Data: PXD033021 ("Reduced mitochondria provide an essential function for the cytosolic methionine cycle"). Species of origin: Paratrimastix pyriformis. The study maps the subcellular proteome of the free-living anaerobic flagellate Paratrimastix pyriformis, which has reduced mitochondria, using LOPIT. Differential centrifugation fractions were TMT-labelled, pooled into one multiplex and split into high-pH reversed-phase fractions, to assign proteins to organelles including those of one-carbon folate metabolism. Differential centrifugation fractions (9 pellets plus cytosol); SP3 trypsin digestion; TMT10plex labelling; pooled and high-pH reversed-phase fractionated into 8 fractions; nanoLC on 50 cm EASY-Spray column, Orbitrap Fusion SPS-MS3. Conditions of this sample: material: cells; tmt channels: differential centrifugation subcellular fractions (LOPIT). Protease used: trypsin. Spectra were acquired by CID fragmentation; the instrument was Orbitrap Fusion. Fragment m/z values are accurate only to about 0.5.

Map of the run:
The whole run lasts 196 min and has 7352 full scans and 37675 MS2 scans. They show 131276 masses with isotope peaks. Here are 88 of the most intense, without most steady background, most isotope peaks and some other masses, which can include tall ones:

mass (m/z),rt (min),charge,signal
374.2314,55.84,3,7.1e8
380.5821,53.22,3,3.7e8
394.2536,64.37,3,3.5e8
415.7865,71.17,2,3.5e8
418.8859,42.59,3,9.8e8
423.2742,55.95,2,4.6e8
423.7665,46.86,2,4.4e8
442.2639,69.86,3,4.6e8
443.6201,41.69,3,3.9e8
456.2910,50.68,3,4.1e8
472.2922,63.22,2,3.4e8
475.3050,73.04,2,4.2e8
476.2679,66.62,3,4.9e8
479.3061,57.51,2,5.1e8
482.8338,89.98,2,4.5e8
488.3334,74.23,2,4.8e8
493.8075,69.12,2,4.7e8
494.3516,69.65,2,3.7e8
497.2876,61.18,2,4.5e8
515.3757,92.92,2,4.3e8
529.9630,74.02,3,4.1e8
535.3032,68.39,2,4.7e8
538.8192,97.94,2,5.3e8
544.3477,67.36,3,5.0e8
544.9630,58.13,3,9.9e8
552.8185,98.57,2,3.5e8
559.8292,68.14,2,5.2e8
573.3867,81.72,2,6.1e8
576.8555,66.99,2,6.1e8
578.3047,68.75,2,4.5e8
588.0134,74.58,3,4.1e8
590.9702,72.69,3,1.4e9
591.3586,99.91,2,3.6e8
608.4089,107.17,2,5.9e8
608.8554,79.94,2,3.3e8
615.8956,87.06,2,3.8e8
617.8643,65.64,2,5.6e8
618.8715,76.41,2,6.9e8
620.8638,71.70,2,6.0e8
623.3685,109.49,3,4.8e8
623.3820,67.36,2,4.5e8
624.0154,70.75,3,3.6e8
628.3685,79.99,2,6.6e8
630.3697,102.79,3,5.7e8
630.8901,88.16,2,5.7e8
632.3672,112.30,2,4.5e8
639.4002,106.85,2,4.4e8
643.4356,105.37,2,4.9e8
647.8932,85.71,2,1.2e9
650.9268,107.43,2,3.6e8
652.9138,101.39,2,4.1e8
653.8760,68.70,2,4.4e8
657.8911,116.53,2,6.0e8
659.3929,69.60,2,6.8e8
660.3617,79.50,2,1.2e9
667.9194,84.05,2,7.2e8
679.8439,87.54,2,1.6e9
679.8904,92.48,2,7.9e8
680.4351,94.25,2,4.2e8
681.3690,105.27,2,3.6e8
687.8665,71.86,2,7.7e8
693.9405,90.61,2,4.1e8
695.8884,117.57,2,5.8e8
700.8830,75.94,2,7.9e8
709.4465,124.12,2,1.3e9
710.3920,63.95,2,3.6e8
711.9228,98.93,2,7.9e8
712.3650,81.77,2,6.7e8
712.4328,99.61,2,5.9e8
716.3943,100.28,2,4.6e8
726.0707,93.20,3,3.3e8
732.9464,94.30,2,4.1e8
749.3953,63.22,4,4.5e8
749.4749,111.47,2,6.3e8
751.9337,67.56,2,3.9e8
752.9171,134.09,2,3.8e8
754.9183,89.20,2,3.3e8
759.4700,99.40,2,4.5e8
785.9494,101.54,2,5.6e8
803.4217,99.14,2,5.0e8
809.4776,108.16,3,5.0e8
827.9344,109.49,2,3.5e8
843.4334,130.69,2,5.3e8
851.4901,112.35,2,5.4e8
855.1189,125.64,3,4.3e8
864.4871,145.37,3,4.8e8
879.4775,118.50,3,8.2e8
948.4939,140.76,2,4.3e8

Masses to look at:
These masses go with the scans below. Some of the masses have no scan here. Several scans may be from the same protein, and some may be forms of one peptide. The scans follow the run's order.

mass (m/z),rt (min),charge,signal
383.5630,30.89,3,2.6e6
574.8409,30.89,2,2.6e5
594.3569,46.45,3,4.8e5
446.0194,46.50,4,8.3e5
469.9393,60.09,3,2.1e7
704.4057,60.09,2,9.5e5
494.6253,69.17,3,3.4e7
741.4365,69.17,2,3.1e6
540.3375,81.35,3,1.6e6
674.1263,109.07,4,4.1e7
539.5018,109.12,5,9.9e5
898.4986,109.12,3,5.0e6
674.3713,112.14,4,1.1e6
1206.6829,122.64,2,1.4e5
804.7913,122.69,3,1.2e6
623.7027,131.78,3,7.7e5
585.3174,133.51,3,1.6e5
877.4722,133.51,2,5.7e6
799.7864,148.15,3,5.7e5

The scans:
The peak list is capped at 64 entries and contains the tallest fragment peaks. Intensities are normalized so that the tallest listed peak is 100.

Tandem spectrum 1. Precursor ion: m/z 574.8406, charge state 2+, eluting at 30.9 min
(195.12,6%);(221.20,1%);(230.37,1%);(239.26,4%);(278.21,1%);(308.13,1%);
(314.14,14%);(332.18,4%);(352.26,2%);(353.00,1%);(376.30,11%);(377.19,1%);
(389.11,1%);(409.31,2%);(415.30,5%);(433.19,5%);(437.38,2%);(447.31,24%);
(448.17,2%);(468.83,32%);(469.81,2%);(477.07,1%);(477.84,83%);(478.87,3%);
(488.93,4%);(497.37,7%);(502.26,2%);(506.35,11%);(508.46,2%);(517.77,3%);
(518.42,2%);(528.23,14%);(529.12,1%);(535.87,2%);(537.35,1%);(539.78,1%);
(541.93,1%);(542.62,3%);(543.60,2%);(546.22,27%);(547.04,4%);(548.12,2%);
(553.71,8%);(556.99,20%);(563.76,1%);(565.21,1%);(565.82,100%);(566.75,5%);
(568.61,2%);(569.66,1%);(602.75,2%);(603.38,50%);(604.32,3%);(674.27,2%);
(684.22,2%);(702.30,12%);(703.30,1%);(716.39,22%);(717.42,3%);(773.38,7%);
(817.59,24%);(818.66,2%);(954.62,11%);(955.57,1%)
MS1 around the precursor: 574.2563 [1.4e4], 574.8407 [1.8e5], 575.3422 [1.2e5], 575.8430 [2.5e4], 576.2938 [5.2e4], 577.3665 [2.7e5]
Interpretation: HGHTIGVAK(+229.16)
ID confidence: confident, 99%
From: 40S ribosomal protein S18 (PAPYR_10026, A0ABQ8U6V7)
Peaks accounted for:
(195.12,6%) = b2;(221.20,1%) = unassigned;(230.37,1%) = unassigned;(239.26,4%) = unassigned;(278.21,1%) = unassigned;(308.13,1%) = unassigned;
(314.14,14%) = b3-H2O;(332.18,4%) = b3;(352.26,2%) = unassigned;(353.00,1%) = unassigned;(376.30,11%) = y1;(377.19,1%) = y1+i;
(389.11,1%) = unassigned;(409.31,2%) = unassigned;(415.30,5%) = b4-H2O;(433.19,5%) = b4;(437.38,2%) = unassigned;(447.31,24%) = y2;
(448.17,2%) = y2+i;(468.83,32%) = y7-H2O^2;(469.81,2%) = unassigned;(477.07,1%) = unassigned;(477.84,83%) = y7^2;(478.87,3%) = unassigned;
(488.93,4%) = unassigned;(497.37,7%) = unassigned;(502.26,2%) = unassigned;(506.35,11%) = y8^2;(508.46,2%) = unassigned;(517.77,3%) = unassigned;
(518.42,2%) = unassigned;(528.23,14%) = b5-H2O;(529.12,1%) = b5-H2O+i;(535.87,2%) = unassigned;(537.35,1%) = unassigned;(539.78,1%) = unassigned;
(541.93,1%) = unassigned;(542.62,3%) = unassigned;(543.60,2%) = unassigned;(546.22,27%) = b5;(547.04,4%) = b5+i;(548.12,2%) = unassigned;
(553.71,8%) = unassigned;(556.99,20%) = unassigned;(563.76,1%) = unassigned;(565.21,1%) = unassigned;(565.82,100%) = p-H2O^2;(566.75,5%) = unassigned;
(568.61,2%) = unassigned;(569.66,1%) = unassigned;(602.75,2%) = unassigned;(603.38,50%) = y4;(604.32,3%) = y4+i;(674.27,2%) = unassigned;
(684.22,2%) = unassigned;(702.30,12%) = b7;(703.30,1%) = b7+i;(716.39,22%) = y5;(717.42,3%) = y5+i;(773.38,7%) = b8;
(817.59,24%) = y6;(818.66,2%) = y6+i;(954.62,11%) = y7;(955.57,1%) = y7+i

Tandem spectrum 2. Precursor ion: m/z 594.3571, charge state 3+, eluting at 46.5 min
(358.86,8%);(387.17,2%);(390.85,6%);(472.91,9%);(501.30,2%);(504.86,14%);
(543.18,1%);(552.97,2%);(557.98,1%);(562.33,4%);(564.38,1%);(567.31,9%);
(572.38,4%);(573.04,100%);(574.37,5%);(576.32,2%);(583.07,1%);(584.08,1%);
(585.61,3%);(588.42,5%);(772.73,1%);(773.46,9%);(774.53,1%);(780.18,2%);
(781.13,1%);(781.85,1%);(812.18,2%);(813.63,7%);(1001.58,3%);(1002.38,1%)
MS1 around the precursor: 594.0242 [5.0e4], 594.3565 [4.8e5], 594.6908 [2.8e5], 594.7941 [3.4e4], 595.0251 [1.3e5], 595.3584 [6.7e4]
Interpretation: (+229.16)-K(+229.16)ADIDM(+15.99)TK(+229.16)R
ID confidence: confident, 98%
From: 40S ribosomal protein S18 (PAPYR_10026, A0ABQ8U6V7)
Peaks accounted for:
(358.86,8%) = unassigned;(387.17,2%) = unassigned;(390.85,6%) = y4^2;(472.91,9%) = unassigned;(501.30,2%) = b5^2;(504.86,14%) = y6^2;
(543.18,1%) = unassigned;(552.97,2%) = unassigned;(557.98,1%) = unassigned;(562.33,4%) = y7^2;(564.38,1%) = unassigned;(567.31,9%) = unassigned;
(572.38,4%) = unassigned;(573.04,100%) = unassigned;(574.37,5%) = unassigned;(576.32,2%) = unassigned;(583.07,1%) = unassigned;(584.08,1%) = unassigned;
(585.61,3%) = unassigned;(588.42,5%) = p-H2O^3;(772.73,1%) = unassigned;(773.46,9%) = b3;(774.53,1%) = b3+i;(780.18,2%) = unassigned;
(781.13,1%) = unassigned;(781.85,1%) = unassigned;(812.18,2%) = unassigned;(813.63,7%) = unassigned;(1001.58,3%) = b5;(1002.38,1%) = unassigned

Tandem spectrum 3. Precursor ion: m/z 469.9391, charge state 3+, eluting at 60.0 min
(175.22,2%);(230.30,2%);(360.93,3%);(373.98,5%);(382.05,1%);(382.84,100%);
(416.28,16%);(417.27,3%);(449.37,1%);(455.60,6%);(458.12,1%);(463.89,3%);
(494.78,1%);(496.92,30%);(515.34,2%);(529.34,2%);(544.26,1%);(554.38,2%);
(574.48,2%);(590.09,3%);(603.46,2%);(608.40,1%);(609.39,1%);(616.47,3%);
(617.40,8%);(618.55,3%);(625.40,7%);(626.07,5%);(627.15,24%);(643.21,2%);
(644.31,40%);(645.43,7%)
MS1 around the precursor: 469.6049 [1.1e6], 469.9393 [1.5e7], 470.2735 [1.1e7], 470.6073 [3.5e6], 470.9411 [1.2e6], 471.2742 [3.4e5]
Interpretation: (+229.16)-ADIDMTK(+229.16)R
ID confidence: confident, 99%
From: 40S ribosomal protein S18 (PAPYR_10026, A0ABQ8U6V7)
Peaks accounted for:
(175.22,2%) = y1;(230.30,2%) = unassigned;(360.93,3%) = unassigned;(373.98,5%) = unassigned;(382.05,1%) = unassigned;(382.84,100%) = y4^2;
(416.28,16%) = b2;(417.27,3%) = b2+i;(449.37,1%) = unassigned;(455.60,6%) = unassigned;(458.12,1%) = unassigned;(463.89,3%) = unassigned;
(494.78,1%) = unassigned;(496.92,30%) = y6^2;(515.34,2%) = unassigned;(529.34,2%) = unassigned;(544.26,1%) = unassigned;(554.38,2%) = unassigned;
(574.48,2%) = unassigned;(590.09,3%) = unassigned;(603.46,2%) = unassigned;(608.40,1%) = unassigned;(609.39,1%) = unassigned;(616.47,3%) = unassigned;
(617.40,8%) = b7^2;(618.55,3%) = unassigned;(625.40,7%) = unassigned;(626.07,5%) = unassigned;(627.15,24%) = unassigned;(643.21,2%) = unassigned;
(644.31,40%) = b4;(645.43,7%) = b4+i

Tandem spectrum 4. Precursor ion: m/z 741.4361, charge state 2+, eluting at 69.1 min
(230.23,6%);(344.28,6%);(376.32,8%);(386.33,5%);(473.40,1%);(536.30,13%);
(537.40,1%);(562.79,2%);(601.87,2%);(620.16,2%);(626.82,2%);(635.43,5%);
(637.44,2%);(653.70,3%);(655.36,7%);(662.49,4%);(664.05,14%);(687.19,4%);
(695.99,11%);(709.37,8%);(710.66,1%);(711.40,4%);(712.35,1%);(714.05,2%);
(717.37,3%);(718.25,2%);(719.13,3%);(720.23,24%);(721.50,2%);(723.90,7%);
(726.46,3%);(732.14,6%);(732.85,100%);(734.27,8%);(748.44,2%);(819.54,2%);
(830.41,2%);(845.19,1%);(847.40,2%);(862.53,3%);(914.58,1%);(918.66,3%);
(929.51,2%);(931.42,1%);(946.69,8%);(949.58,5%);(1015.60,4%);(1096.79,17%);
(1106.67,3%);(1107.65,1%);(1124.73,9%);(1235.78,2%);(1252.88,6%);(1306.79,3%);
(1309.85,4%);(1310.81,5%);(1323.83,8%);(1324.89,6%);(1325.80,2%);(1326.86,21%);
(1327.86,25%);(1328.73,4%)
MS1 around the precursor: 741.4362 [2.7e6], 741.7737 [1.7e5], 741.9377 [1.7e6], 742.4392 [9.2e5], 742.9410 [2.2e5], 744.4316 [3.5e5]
Interpretation: (+229.16)-RFSNLVC(+57.02)K(+229.16)
ID confidence: confident, 99%
From: 40S ribosomal protein S18 (PAPYR_10026, A0ABQ8U6V7)
Peaks accounted for:
(230.23,6%) = unassigned;(344.28,6%) = unassigned;(376.32,8%) = y1;(386.33,5%) = b1;(473.40,1%) = unassigned;(536.30,13%) = y2;
(537.40,1%) = y2+i;(562.79,2%) = unassigned;(601.87,2%) = unassigned;(620.16,2%) = unassigned;(626.82,2%) = unassigned;(635.43,5%) = y3;
(637.44,2%) = unassigned;(653.70,3%) = unassigned;(655.36,7%) = unassigned;(662.49,4%) = unassigned;(664.05,14%) = unassigned;(687.19,4%) = unassigned;
(695.99,11%) = unassigned;(709.37,8%) = unassigned;(710.66,1%) = unassigned;(711.40,4%) = unassigned;(712.35,1%) = unassigned;(714.05,2%) = unassigned;
(717.37,3%) = b4-NH3;(718.25,2%) = b4-NH3+i;(719.13,3%) = unassigned;(720.23,24%) = unassigned;(721.50,2%) = unassigned;(723.90,7%) = unassigned;
(726.46,3%) = unassigned;(732.14,6%) = unassigned;(732.85,100%) = p-H2O^2;(734.27,8%) = b4;(748.44,2%) = y4;(819.54,2%) = a5;
(830.41,2%) = unassigned;(845.19,1%) = unassigned;(847.40,2%) = b5;(862.53,3%) = y5;(914.58,1%) = unassigned;(918.66,3%) = a6;
(929.51,2%) = b6-NH3;(931.42,1%) = unassigned;(946.69,8%) = b6;(949.58,5%) = y6;(1015.60,4%) = unassigned;(1096.79,17%) = y7;
(1106.67,3%) = b7;(1107.65,1%) = b7+i;(1124.73,9%) = unassigned;(1235.78,2%) = unassigned;(1252.88,6%) = unassigned;(1306.79,3%) = unassigned;
(1309.85,4%) = unassigned;(1310.81,5%) = unassigned;(1323.83,8%) = unassigned;(1324.89,6%) = unassigned;(1325.80,2%) = unassigned;(1326.86,21%) = unassigned;
(1327.86,25%) = unassigned;(1328.73,4%) = unassigned

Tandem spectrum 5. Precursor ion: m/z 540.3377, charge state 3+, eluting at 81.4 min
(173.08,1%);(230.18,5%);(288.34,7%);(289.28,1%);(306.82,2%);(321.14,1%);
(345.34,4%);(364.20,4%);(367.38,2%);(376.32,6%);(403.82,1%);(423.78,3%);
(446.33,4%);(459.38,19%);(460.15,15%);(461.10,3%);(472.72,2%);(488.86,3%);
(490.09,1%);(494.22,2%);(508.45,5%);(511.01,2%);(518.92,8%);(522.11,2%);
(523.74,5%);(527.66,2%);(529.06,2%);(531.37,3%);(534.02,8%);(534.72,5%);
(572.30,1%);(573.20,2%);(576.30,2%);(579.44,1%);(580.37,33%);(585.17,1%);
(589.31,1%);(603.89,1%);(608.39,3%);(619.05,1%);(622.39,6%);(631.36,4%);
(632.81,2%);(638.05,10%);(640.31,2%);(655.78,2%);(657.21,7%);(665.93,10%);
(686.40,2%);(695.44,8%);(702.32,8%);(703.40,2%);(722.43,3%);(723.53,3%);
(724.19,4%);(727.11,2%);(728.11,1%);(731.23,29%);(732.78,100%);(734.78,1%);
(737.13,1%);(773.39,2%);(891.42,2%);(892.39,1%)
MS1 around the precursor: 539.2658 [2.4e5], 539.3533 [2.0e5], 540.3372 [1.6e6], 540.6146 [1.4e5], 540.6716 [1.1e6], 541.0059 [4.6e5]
Interpretation: (+229.16)-DDLEALK(+229.16)K(+229.16)
ID confidence: confident, 99%
From: 40S ribosomal protein S18 (PAPYR_10026, A0ABQ8U6V7)
Peaks accounted for:
(173.08,1%) = unassigned;(230.18,5%) = unassigned;(288.34,7%) = unassigned;(289.28,1%) = unassigned;(306.82,2%) = unassigned;(321.14,1%) = unassigned;
(345.34,4%) = b1;(364.20,4%) = unassigned;(367.38,2%) = y2^2;(376.32,6%) = y1;(403.82,1%) = unassigned;(423.78,3%) = y3^2;
(446.33,4%) = unassigned;(459.38,19%) = y4^2;(460.15,15%) = unassigned;(461.10,3%) = unassigned;(472.72,2%) = unassigned;(488.86,3%) = unassigned;
(490.09,1%) = unassigned;(494.22,2%) = unassigned;(508.45,5%) = unassigned;(511.01,2%) = unassigned;(518.92,8%) = unassigned;(522.11,2%) = unassigned;
(523.74,5%) = unassigned;(527.66,2%) = unassigned;(529.06,2%) = unassigned;(531.37,3%) = unassigned;(534.02,8%) = unassigned;(534.72,5%) = unassigned;
(572.30,1%) = unassigned;(573.20,2%) = unassigned;(576.30,2%) = unassigned;(579.44,1%) = unassigned;(580.37,33%) = y6^2;(585.17,1%) = unassigned;
(589.31,1%) = unassigned;(603.89,1%) = unassigned;(608.39,3%) = unassigned;(619.05,1%) = unassigned;(622.39,6%) = b7^2;(631.36,4%) = unassigned;
(632.81,2%) = unassigned;(638.05,10%) = y7^2;(640.31,2%) = unassigned;(655.78,2%) = unassigned;(657.21,7%) = unassigned;(665.93,10%) = unassigned;
(686.40,2%) = unassigned;(695.44,8%) = unassigned;(702.32,8%) = b4;(703.40,2%) = b4+i;(722.43,3%) = unassigned;(723.53,3%) = unassigned;
(724.19,4%) = unassigned;(727.11,2%) = unassigned;(728.11,1%) = unassigned;(731.23,29%) = unassigned;(732.78,100%) = unassigned;(734.78,1%) = unassigned;
(737.13,1%) = unassigned;(773.39,2%) = b5;(891.42,2%) = unassigned;(892.39,1%) = unassigned

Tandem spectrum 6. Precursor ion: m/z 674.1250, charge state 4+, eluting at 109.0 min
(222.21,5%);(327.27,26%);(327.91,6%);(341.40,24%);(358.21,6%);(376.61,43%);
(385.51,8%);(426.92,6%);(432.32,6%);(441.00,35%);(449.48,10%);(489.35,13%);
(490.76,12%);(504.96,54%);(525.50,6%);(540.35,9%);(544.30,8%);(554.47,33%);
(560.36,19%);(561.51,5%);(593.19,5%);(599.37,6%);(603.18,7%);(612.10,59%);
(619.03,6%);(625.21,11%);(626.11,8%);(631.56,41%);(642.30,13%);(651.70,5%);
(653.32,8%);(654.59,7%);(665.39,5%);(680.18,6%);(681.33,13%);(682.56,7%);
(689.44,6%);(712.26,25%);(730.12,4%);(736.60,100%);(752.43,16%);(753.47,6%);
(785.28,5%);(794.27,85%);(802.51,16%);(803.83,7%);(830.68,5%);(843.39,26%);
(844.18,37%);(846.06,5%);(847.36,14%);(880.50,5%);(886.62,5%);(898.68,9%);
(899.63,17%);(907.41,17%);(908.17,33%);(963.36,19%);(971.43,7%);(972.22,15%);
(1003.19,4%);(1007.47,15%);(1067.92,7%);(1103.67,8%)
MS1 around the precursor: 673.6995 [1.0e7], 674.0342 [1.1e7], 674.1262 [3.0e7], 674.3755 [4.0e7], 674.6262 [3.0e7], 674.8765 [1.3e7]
Interpretation: (+229.16)-QWHAQQVDIGIRDDLEALK(+229.16)
ID confidence: confident, 99%
From: 40S ribosomal protein S18 (PAPYR_10026, A0ABQ8U6V7)
Peaks accounted for:
(222.21,5%) = unassigned;(327.27,26%) = unassigned;(327.91,6%) = unassigned;(341.40,24%) = b3^2;(358.21,6%) = unassigned;(376.61,43%) = b4^2;
(385.51,8%) = unassigned;(426.92,6%) = unassigned;(432.32,6%) = unassigned;(441.00,35%) = b5^2;(449.48,10%) = unassigned;(489.35,13%) = y2;
(490.76,12%) = unassigned;(504.96,54%) = b6^2;(525.50,6%) = unassigned;(540.35,9%) = unassigned;(544.30,8%) = b2;(554.47,33%) = b7^2;
(560.36,19%) = y3;(561.51,5%) = y3+i;(593.19,5%) = unassigned;(599.37,6%) = unassigned;(603.18,7%) = unassigned;(612.10,59%) = b8^2;
(619.03,6%) = unassigned;(625.21,11%) = unassigned;(626.11,8%) = unassigned;(631.56,41%) = b14^3;(642.30,13%) = unassigned;(651.70,5%) = unassigned;
(653.32,8%) = a3;(654.59,7%) = unassigned;(665.39,5%) = unassigned;(680.18,6%) = y10^2;(681.33,13%) = b3;(682.56,7%) = unassigned;
(689.44,6%) = y4;(712.26,25%) = b16^3;(730.12,4%) = unassigned;(736.60,100%) = y11^2;(752.43,16%) = b4;(753.47,6%) = unassigned;
(785.28,5%) = unassigned;(794.27,85%) = y12^2;(802.51,16%) = y5;(803.83,7%) = unassigned;(830.68,5%) = unassigned;(843.39,26%) = y13^2;
(844.18,37%) = unassigned;(846.06,5%) = unassigned;(847.36,14%) = unassigned;(880.50,5%) = b5;(886.62,5%) = unassigned;(898.68,9%) = y14-H2O^2;
(899.63,17%) = unassigned;(907.41,17%) = y14^2;(908.17,33%) = unassigned;(963.36,19%) = unassigned;(971.43,7%) = unassigned;(972.22,15%) = unassigned;
(1003.19,4%) = b15^2;(1007.47,15%) = y16^2;(1067.92,7%) = unassigned;(1103.67,8%) = unassigned

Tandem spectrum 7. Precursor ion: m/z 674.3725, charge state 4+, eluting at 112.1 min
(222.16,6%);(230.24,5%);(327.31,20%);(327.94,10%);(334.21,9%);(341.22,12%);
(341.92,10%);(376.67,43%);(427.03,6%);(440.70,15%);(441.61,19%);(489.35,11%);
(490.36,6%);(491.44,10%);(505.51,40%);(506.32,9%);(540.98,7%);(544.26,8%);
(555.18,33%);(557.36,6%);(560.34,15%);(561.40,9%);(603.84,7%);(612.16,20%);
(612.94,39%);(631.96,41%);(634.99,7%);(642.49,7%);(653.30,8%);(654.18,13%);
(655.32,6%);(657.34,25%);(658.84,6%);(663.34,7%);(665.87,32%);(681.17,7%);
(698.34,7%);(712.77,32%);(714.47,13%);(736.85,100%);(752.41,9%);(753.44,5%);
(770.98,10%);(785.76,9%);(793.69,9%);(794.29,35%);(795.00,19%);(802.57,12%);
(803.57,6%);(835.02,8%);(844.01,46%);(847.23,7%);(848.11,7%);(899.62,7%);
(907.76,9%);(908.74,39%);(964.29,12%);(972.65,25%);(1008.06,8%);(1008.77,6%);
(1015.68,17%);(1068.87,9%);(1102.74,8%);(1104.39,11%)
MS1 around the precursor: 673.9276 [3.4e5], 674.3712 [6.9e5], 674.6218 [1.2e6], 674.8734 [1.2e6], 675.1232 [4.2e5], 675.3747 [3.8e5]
Relative to scan 6, this peptide measures about 0.99 Da heavier. Recurring here: scan 6's b4^2, b5^2, b14^3, y2, y3, y5, y11^2 and y12^2.
Interpretation: (+229.16)-QWHAQQ(+0.98)VDIGIRDDLEALK(+229.16)
ID confidence: tentative, 60%
Could also be: (+229.16)-QWHAQ(+0.98)QVDIGIRDDLEALK(+229.16) (doubtful, 15%); none of these (doubtful, 25%)
Positional isomers that this scan does not fully resolve.
From: 40S ribosomal protein S18 (PAPYR_10026, A0ABQ8U6V7), if the peptide is right
Peaks accounted for under the best match:
(222.16,6%) = unassigned;(230.24,5%) = unassigned;(327.31,20%) = unassigned;(327.94,10%) = unassigned;(334.21,9%) = unassigned;(341.22,12%) = b3^2;
(341.92,10%) = unassigned;(376.67,43%) = b4^2;(427.03,6%) = unassigned;(440.70,15%) = b5^2;(441.61,19%) = unassigned;(489.35,11%) = y2;
(490.36,6%) = unassigned;(491.44,10%) = y11^3;(505.51,40%) = b6^2;(506.32,9%) = unassigned;(540.98,7%) = unassigned;(544.26,8%) = b2;
(555.18,33%) = b12^3 or b7^2;(557.36,6%) = unassigned;(560.34,15%) = y3;(561.40,9%) = unassigned;(603.84,7%) = unassigned;(612.16,20%) = unassigned;
(612.94,39%) = unassigned;(631.96,41%) = b14^3;(634.99,7%) = unassigned;(642.49,7%) = unassigned;(653.30,8%) = a3;(654.18,13%) = unassigned;
(655.32,6%) = unassigned;(657.34,25%) = unassigned;(658.84,6%) = unassigned;(663.34,7%) = b3-H2O;(665.87,32%) = unassigned;(681.17,7%) = unassigned;
(698.34,7%) = unassigned;(712.77,32%) = b16^3;(714.47,13%) = unassigned;(736.85,100%) = y11^2;(752.41,9%) = b4;(753.44,5%) = b4+i;
(770.98,10%) = unassigned;(785.76,9%) = unassigned;(793.69,9%) = unassigned;(794.29,35%) = y12^2;(795.00,19%) = unassigned;(802.57,12%) = y5;
(803.57,6%) = y5+i;(835.02,8%) = unassigned;(844.01,46%) = unassigned;(847.23,7%) = unassigned;(848.11,7%) = unassigned;(899.62,7%) = unassigned;
(907.76,9%) = unassigned;(908.74,39%) = unassigned;(964.29,12%) = unassigned;(972.65,25%) = unassigned;(1008.06,8%) = unassigned;(1008.77,6%) = unassigned;
(1015.68,17%) = y7-NH3;(1068.87,9%) = unassigned;(1102.74,8%) = unassigned;(1104.39,11%) = unassigned

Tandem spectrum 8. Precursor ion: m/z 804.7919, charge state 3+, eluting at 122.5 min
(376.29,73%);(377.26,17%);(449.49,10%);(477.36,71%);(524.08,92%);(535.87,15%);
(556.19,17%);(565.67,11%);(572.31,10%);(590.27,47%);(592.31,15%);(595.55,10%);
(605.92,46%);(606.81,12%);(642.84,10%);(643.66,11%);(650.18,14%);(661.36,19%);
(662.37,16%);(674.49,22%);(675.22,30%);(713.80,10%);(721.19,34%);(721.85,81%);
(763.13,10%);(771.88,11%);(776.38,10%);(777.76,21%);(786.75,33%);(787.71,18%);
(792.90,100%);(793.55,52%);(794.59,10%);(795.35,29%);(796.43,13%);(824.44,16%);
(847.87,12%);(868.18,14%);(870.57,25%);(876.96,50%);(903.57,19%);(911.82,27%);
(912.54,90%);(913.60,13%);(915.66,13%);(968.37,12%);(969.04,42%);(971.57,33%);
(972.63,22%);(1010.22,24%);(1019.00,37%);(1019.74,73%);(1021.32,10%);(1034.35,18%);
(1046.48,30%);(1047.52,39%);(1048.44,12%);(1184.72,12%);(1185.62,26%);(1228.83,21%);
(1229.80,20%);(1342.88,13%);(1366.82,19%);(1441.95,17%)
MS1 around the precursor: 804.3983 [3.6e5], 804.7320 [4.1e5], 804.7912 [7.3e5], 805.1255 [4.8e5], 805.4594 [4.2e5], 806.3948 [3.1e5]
Interpretation: (+229.16)-VVNTNITGTVNVM(+15.99)YALTK(+229.16)
ID confidence: confident, 99%
From: 40S ribosomal protein S18 (PAPYR_10026, A0ABQ8U6V7)
Peaks accounted for:
(376.29,73%) = y1;(377.26,17%) = y1+i;(449.49,10%) = unassigned;(477.36,71%) = y2;(524.08,92%) = unassigned;(535.87,15%) = y7^2;
(556.19,17%) = unassigned;(565.67,11%) = b9^2;(572.31,10%) = unassigned;(590.27,47%) = y3;(592.31,15%) = unassigned;(595.55,10%) = unassigned;
(605.92,46%) = b10-H2O^2;(606.81,12%) = unassigned;(642.84,10%) = y9^2;(643.66,11%) = unassigned;(650.18,14%) = unassigned;(661.36,19%) = y4;
(662.37,16%) = unassigned;(674.49,22%) = unassigned;(675.22,30%) = unassigned;(713.80,10%) = unassigned;(721.19,34%) = y11^2 or b12^2;(721.85,81%) = unassigned;
(763.13,10%) = y12-H2O^2;(771.88,11%) = y12^2;(776.38,10%) = unassigned;(777.76,21%) = unassigned;(786.75,33%) = unassigned;(787.71,18%) = unassigned;
(792.90,100%) = unassigned;(793.55,52%) = unassigned;(794.59,10%) = unassigned;(795.35,29%) = unassigned;(796.43,13%) = unassigned;(824.44,16%) = y5;
(847.87,12%) = unassigned;(868.18,14%) = unassigned;(870.57,25%) = b6;(876.96,50%) = b14^2;(903.57,19%) = unassigned;(911.82,27%) = unassigned;
(912.54,90%) = unassigned;(913.60,13%) = unassigned;(915.66,13%) = unassigned;(968.37,12%) = unassigned;(969.04,42%) = unassigned;(971.57,33%) = y6 or b7;
(972.63,22%) = unassigned;(1010.22,24%) = b17-H2O^2;(1019.00,37%) = b17^2;(1019.74,73%) = unassigned;(1021.32,10%) = unassigned;(1034.35,18%) = unassigned;
(1046.48,30%) = unassigned;(1047.52,39%) = unassigned;(1048.44,12%) = unassigned;(1184.72,12%) = y8;(1185.62,26%) = unassigned;(1228.83,21%) = b10;
(1229.80,20%) = b10+i;(1342.88,13%) = b11;(1366.82,19%) = y10-H2O;(1441.95,17%) = y11 or b12

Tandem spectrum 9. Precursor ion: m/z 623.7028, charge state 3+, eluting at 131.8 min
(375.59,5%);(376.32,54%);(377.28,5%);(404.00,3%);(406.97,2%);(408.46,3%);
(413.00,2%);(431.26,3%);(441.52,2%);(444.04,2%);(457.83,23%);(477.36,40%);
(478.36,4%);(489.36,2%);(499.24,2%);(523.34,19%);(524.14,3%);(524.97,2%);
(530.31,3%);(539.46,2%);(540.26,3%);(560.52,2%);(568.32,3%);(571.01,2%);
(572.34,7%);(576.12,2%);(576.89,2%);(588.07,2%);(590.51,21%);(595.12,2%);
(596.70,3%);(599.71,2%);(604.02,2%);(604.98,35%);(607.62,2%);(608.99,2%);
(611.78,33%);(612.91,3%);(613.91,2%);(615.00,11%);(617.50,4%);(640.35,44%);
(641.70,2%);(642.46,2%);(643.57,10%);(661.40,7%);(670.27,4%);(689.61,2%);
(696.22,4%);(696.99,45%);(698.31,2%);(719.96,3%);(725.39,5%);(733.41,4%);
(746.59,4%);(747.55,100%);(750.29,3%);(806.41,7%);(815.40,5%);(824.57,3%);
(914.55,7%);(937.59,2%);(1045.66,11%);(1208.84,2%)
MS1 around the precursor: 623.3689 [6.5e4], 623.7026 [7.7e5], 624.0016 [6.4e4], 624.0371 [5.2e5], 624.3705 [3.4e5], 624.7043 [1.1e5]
Against scan 8, this peptide measures about 543.27 Da lighter. The peaks in common include that scan's y1, y2, y3, y4 and y5. Shifted by that mass, divided by the ion's charge: that scan's b14^2 to 604.98 (b9^2 here), b17^2 to 747.55 (b12^2 here).
Interpretation: (+229.16)-ITGTVNVMYALTK(+229.16)
ID confidence: confident, 99%
From: 40S ribosomal protein S18 (PAPYR_10026, A0ABQ8U6V7)
Peaks accounted for:
(375.59,5%) = unassigned;(376.32,54%) = y1;(377.28,5%) = y1+i;(404.00,3%) = unassigned;(406.97,2%) = unassigned;(408.46,3%) = b6^2;
(413.00,2%) = unassigned;(431.26,3%) = unassigned;(441.52,2%) = unassigned;(444.04,2%) = unassigned;(457.83,23%) = b7^2;(477.36,40%) = y2;
(478.36,4%) = unassigned;(489.36,2%) = unassigned;(499.24,2%) = unassigned;(523.34,19%) = b8^2;(524.14,3%) = unassigned;(524.97,2%) = unassigned;
(530.31,3%) = unassigned;(539.46,2%) = unassigned;(540.26,3%) = unassigned;(560.52,2%) = unassigned;(568.32,3%) = unassigned;(571.01,2%) = unassigned;
(572.34,7%) = unassigned;(576.12,2%) = unassigned;(576.89,2%) = unassigned;(588.07,2%) = unassigned;(590.51,21%) = y3;(595.12,2%) = unassigned;
(596.70,3%) = unassigned;(599.71,2%) = unassigned;(604.02,2%) = unassigned;(604.98,35%) = b9^2;(607.62,2%) = unassigned;(608.99,2%) = unassigned;
(611.78,33%) = unassigned;(612.91,3%) = unassigned;(613.91,2%) = unassigned;(615.00,11%) = unassigned;(617.50,4%) = unassigned;(640.35,44%) = b10^2;
(641.70,2%) = unassigned;(642.46,2%) = unassigned;(643.57,10%) = y4-H2O;(661.40,7%) = y4;(670.27,4%) = unassigned;(689.61,2%) = unassigned;
(696.22,4%) = unassigned;(696.99,45%) = b11^2;(698.31,2%) = unassigned;(719.96,3%) = unassigned;(725.39,5%) = unassigned;(733.41,4%) = unassigned;
(746.59,4%) = unassigned;(747.55,100%) = b12^2;(750.29,3%) = unassigned;(806.41,7%) = unassigned;(815.40,5%) = unassigned;(824.57,3%) = y5;
(914.55,7%) = b7;(937.59,2%) = y6-H2O;(1045.66,11%) = b8;(1208.84,2%) = b9

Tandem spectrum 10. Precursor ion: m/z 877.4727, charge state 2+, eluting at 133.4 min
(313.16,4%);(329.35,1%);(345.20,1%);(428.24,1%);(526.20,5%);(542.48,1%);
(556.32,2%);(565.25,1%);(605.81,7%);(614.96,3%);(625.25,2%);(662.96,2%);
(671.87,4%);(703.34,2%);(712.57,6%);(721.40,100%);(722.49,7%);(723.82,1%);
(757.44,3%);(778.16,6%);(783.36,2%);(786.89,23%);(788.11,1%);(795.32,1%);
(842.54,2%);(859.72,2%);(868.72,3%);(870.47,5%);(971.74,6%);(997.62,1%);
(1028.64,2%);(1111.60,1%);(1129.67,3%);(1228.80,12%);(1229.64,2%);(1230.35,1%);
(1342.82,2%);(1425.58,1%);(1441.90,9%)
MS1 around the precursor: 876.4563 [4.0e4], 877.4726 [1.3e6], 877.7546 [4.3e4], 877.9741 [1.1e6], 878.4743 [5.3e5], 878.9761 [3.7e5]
Relative to scan 8, the neutral mass is about 658.42 Da lighter. Recurring here: scan 8's b6, b10 and b11. Moved by the same mass: that scan's y8 to 526.20 (y4 here).
Interpretation: (+229.16)-VVNTNITGTVNVMY
ID confidence: confident, 99%
From: 40S ribosomal protein S18 (PAPYR_10026, A0ABQ8U6V7)
Peaks accounted for:
(313.16,4%) = y2;(329.35,1%) = unassigned;(345.20,1%) = unassigned;(428.24,1%) = unassigned;(526.20,5%) = y4;(542.48,1%) = unassigned;
(556.32,2%) = unassigned;(565.25,1%) = unassigned;(605.81,7%) = unassigned;(614.96,3%) = unassigned;(625.25,2%) = unassigned;(662.96,2%) = unassigned;
(671.87,4%) = unassigned;(703.34,2%) = unassigned;(712.57,6%) = unassigned;(721.40,100%) = unassigned;(722.49,7%) = unassigned;(723.82,1%) = unassigned;
(757.44,3%) = b5;(778.16,6%) = unassigned;(783.36,2%) = y7;(786.89,23%) = unassigned;(788.11,1%) = unassigned;(795.32,1%) = unassigned;
(842.54,2%) = a6;(859.72,2%) = unassigned;(868.72,3%) = p-H2O^2;(870.47,5%) = b6;(971.74,6%) = b7;(997.62,1%) = unassigned;
(1028.64,2%) = b8;(1111.60,1%) = unassigned;(1129.67,3%) = b9;(1228.80,12%) = b10;(1229.64,2%) = b10+i;(1230.35,1%) = unassigned;
(1342.82,2%) = b11;(1425.58,1%) = unassigned;(1441.90,9%) = b12

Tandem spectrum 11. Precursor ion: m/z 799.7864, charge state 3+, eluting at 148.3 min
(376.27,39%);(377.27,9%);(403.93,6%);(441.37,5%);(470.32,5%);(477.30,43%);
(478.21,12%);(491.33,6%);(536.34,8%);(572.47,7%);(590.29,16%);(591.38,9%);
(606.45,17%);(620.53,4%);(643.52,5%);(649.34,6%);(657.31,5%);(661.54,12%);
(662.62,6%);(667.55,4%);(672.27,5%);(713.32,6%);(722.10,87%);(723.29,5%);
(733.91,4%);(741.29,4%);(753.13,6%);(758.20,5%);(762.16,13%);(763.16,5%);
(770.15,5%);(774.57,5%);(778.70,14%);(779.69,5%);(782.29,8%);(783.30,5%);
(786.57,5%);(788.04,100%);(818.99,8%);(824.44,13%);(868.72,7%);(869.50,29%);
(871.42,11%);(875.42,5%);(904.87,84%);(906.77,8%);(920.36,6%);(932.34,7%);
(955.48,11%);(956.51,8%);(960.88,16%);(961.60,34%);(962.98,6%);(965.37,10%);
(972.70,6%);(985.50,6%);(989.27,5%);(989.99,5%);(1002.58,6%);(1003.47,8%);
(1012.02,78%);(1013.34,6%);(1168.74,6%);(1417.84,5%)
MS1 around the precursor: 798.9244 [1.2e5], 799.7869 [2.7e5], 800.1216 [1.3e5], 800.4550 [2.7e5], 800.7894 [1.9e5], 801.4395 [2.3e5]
Relative to scan 8, the neutral mass is about 15.02 Da lighter. The peaks in common include scan 8's y1, y2, y3, y4 and y5.
Interpretation: (+229.16)-VVNTN(+0.98)ITGTVNVMYALTK(+229.16)
ID confidence: tentative, 55%
Could also be: (+229.16)-VVN(+0.98)TNITGTVNVMYALTK(+229.16) (tentative, 40%)
Positional isomers that this scan does not fully resolve.
From: 40S ribosomal protein S18 (PAPYR_10026, A0ABQ8U6V7)
Peaks accounted for under the best match:
(376.27,39%) = y1;(377.27,9%) = y1+i;(403.93,6%) = unassigned;(441.37,5%) = unassigned;(470.32,5%) = unassigned;(477.30,43%) = y2;
(478.21,12%) = y2+i;(491.33,6%) = unassigned;(536.34,8%) = unassigned;(572.47,7%) = unassigned;(590.29,16%) = y3;(591.38,9%) = unassigned;
(606.45,17%) = b10-H2O^2;(620.53,4%) = unassigned;(643.52,5%) = unassigned;(649.34,6%) = unassigned;(657.31,5%) = unassigned;(661.54,12%) = y4;
(662.62,6%) = y4+i;(667.55,4%) = unassigned;(672.27,5%) = b11^2;(713.32,6%) = unassigned;(722.10,87%) = b12^2;(723.29,5%) = unassigned;
(733.91,4%) = unassigned;(741.29,4%) = unassigned;(753.13,6%) = unassigned;(758.20,5%) = unassigned;(762.16,13%) = unassigned;(763.16,5%) = unassigned;
(770.15,5%) = unassigned;(774.57,5%) = unassigned;(778.70,14%) = unassigned;(779.69,5%) = unassigned;(782.29,8%) = unassigned;(783.30,5%) = unassigned;
(786.57,5%) = unassigned;(788.04,100%) = unassigned;(818.99,8%) = unassigned;(824.44,13%) = y5;(868.72,7%) = unassigned;(869.50,29%) = unassigned;
(871.42,11%) = b6;(875.42,5%) = unassigned;(904.87,84%) = b15^2;(906.77,8%) = unassigned;(920.36,6%) = unassigned;(932.34,7%) = unassigned;
(955.48,11%) = y6;(956.51,8%) = y6+i;(960.88,16%) = b16^2;(961.60,34%) = unassigned;(962.98,6%) = unassigned;(965.37,10%) = unassigned;
(972.70,6%) = unassigned;(985.50,6%) = y16^2;(989.27,5%) = unassigned;(989.99,5%) = unassigned;(1002.58,6%) = b17-H2O^2;(1003.47,8%) = unassigned;
(1012.02,78%) = b17^2;(1013.34,6%) = unassigned;(1168.74,6%) = y8;(1417.84,5%) = unassigned

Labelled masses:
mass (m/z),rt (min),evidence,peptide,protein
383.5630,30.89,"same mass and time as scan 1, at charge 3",HGHTIGVAK(+229.16),40S ribosomal protein S18 (A0ABQ8U6V7)
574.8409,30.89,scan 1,HGHTIGVAK(+229.16),40S ribosomal protein S18 (A0ABQ8U6V7)
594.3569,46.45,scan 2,(+229.16)-K(+229.16)ADIDM(+15.99)TK(+229.16)R,40S ribosomal protein S18 (A0ABQ8U6V7)
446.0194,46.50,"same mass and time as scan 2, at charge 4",(+229.16)-K(+229.16)ADIDM(+15.99)TK(+229.16)R,40S ribosomal protein S18 (A0ABQ8U6V7)
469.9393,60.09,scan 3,(+229.16)-ADIDMTK(+229.16)R,40S ribosomal protein S18 (A0ABQ8U6V7)
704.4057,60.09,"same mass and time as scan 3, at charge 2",(+229.16)-ADIDMTK(+229.16)R,40S ribosomal protein S18 (A0ABQ8U6V7)
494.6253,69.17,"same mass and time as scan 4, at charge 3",(+229.16)-RFSNLVC(+57.02)K(+229.16),40S ribosomal protein S18 (A0ABQ8U6V7)
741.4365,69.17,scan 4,(+229.16)-RFSNLVC(+57.02)K(+229.16),40S ribosomal protein S18 (A0ABQ8U6V7)
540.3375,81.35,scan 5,(+229.16)-DDLEALK(+229.16)K(+229.16),40S ribosomal protein S18 (A0ABQ8U6V7)
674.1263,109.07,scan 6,(+229.16)-QWHAQQVDIGIRDDLEALK(+229.16),40S ribosomal protein S18 (A0ABQ8U6V7)
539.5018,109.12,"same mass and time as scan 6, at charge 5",(+229.16)-QWHAQQVDIGIRDDLEALK(+229.16),40S ribosomal protein S18 (A0ABQ8U6V7)
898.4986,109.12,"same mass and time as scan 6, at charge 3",(+229.16)-QWHAQQVDIGIRDDLEALK(+229.16),40S ribosomal protein S18 (A0ABQ8U6V7)
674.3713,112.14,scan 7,(+229.16)-QWHAQQ(+0.98)VDIGIRDDLEALK(+229.16) (uncertain),"40S ribosomal protein S18 (A0ABQ8U6V7), if the peptide is right"
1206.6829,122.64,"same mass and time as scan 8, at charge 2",(+229.16)-VVNTNITGTVNVM(+15.99)YALTK(+229.16),40S ribosomal protein S18 (A0ABQ8U6V7)
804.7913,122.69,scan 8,(+229.16)-VVNTNITGTVNVM(+15.99)YALTK(+229.16),40S ribosomal protein S18 (A0ABQ8U6V7)
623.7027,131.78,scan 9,(+229.16)-ITGTVNVMYALTK(+229.16),40S ribosomal protein S18 (A0ABQ8U6V7)
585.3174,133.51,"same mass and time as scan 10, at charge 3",(+229.16)-VVNTNITGTVNVMY,40S ribosomal protein S18 (A0ABQ8U6V7)
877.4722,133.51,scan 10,(+229.16)-VVNTNITGTVNVMY,40S ribosomal protein S18 (A0ABQ8U6V7)
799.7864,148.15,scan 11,(+229.16)-VVNTN(+0.98)ITGTVNVMYALTK(+229.16) (site uncertain),40S ribosomal protein S18 (A0ABQ8U6V7)

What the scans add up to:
- Scans 1, 2, 3, 4, 5, 6, 8, 9, 10 and 11: 9 peptides of 40S ribosomal protein S18 (PAPYR_10026, A0ABQ8U6V7). These scans cover residues 71-88, 95-111, 153-172 and 198-206 of its 215 residues. Scan 7 may belong here too.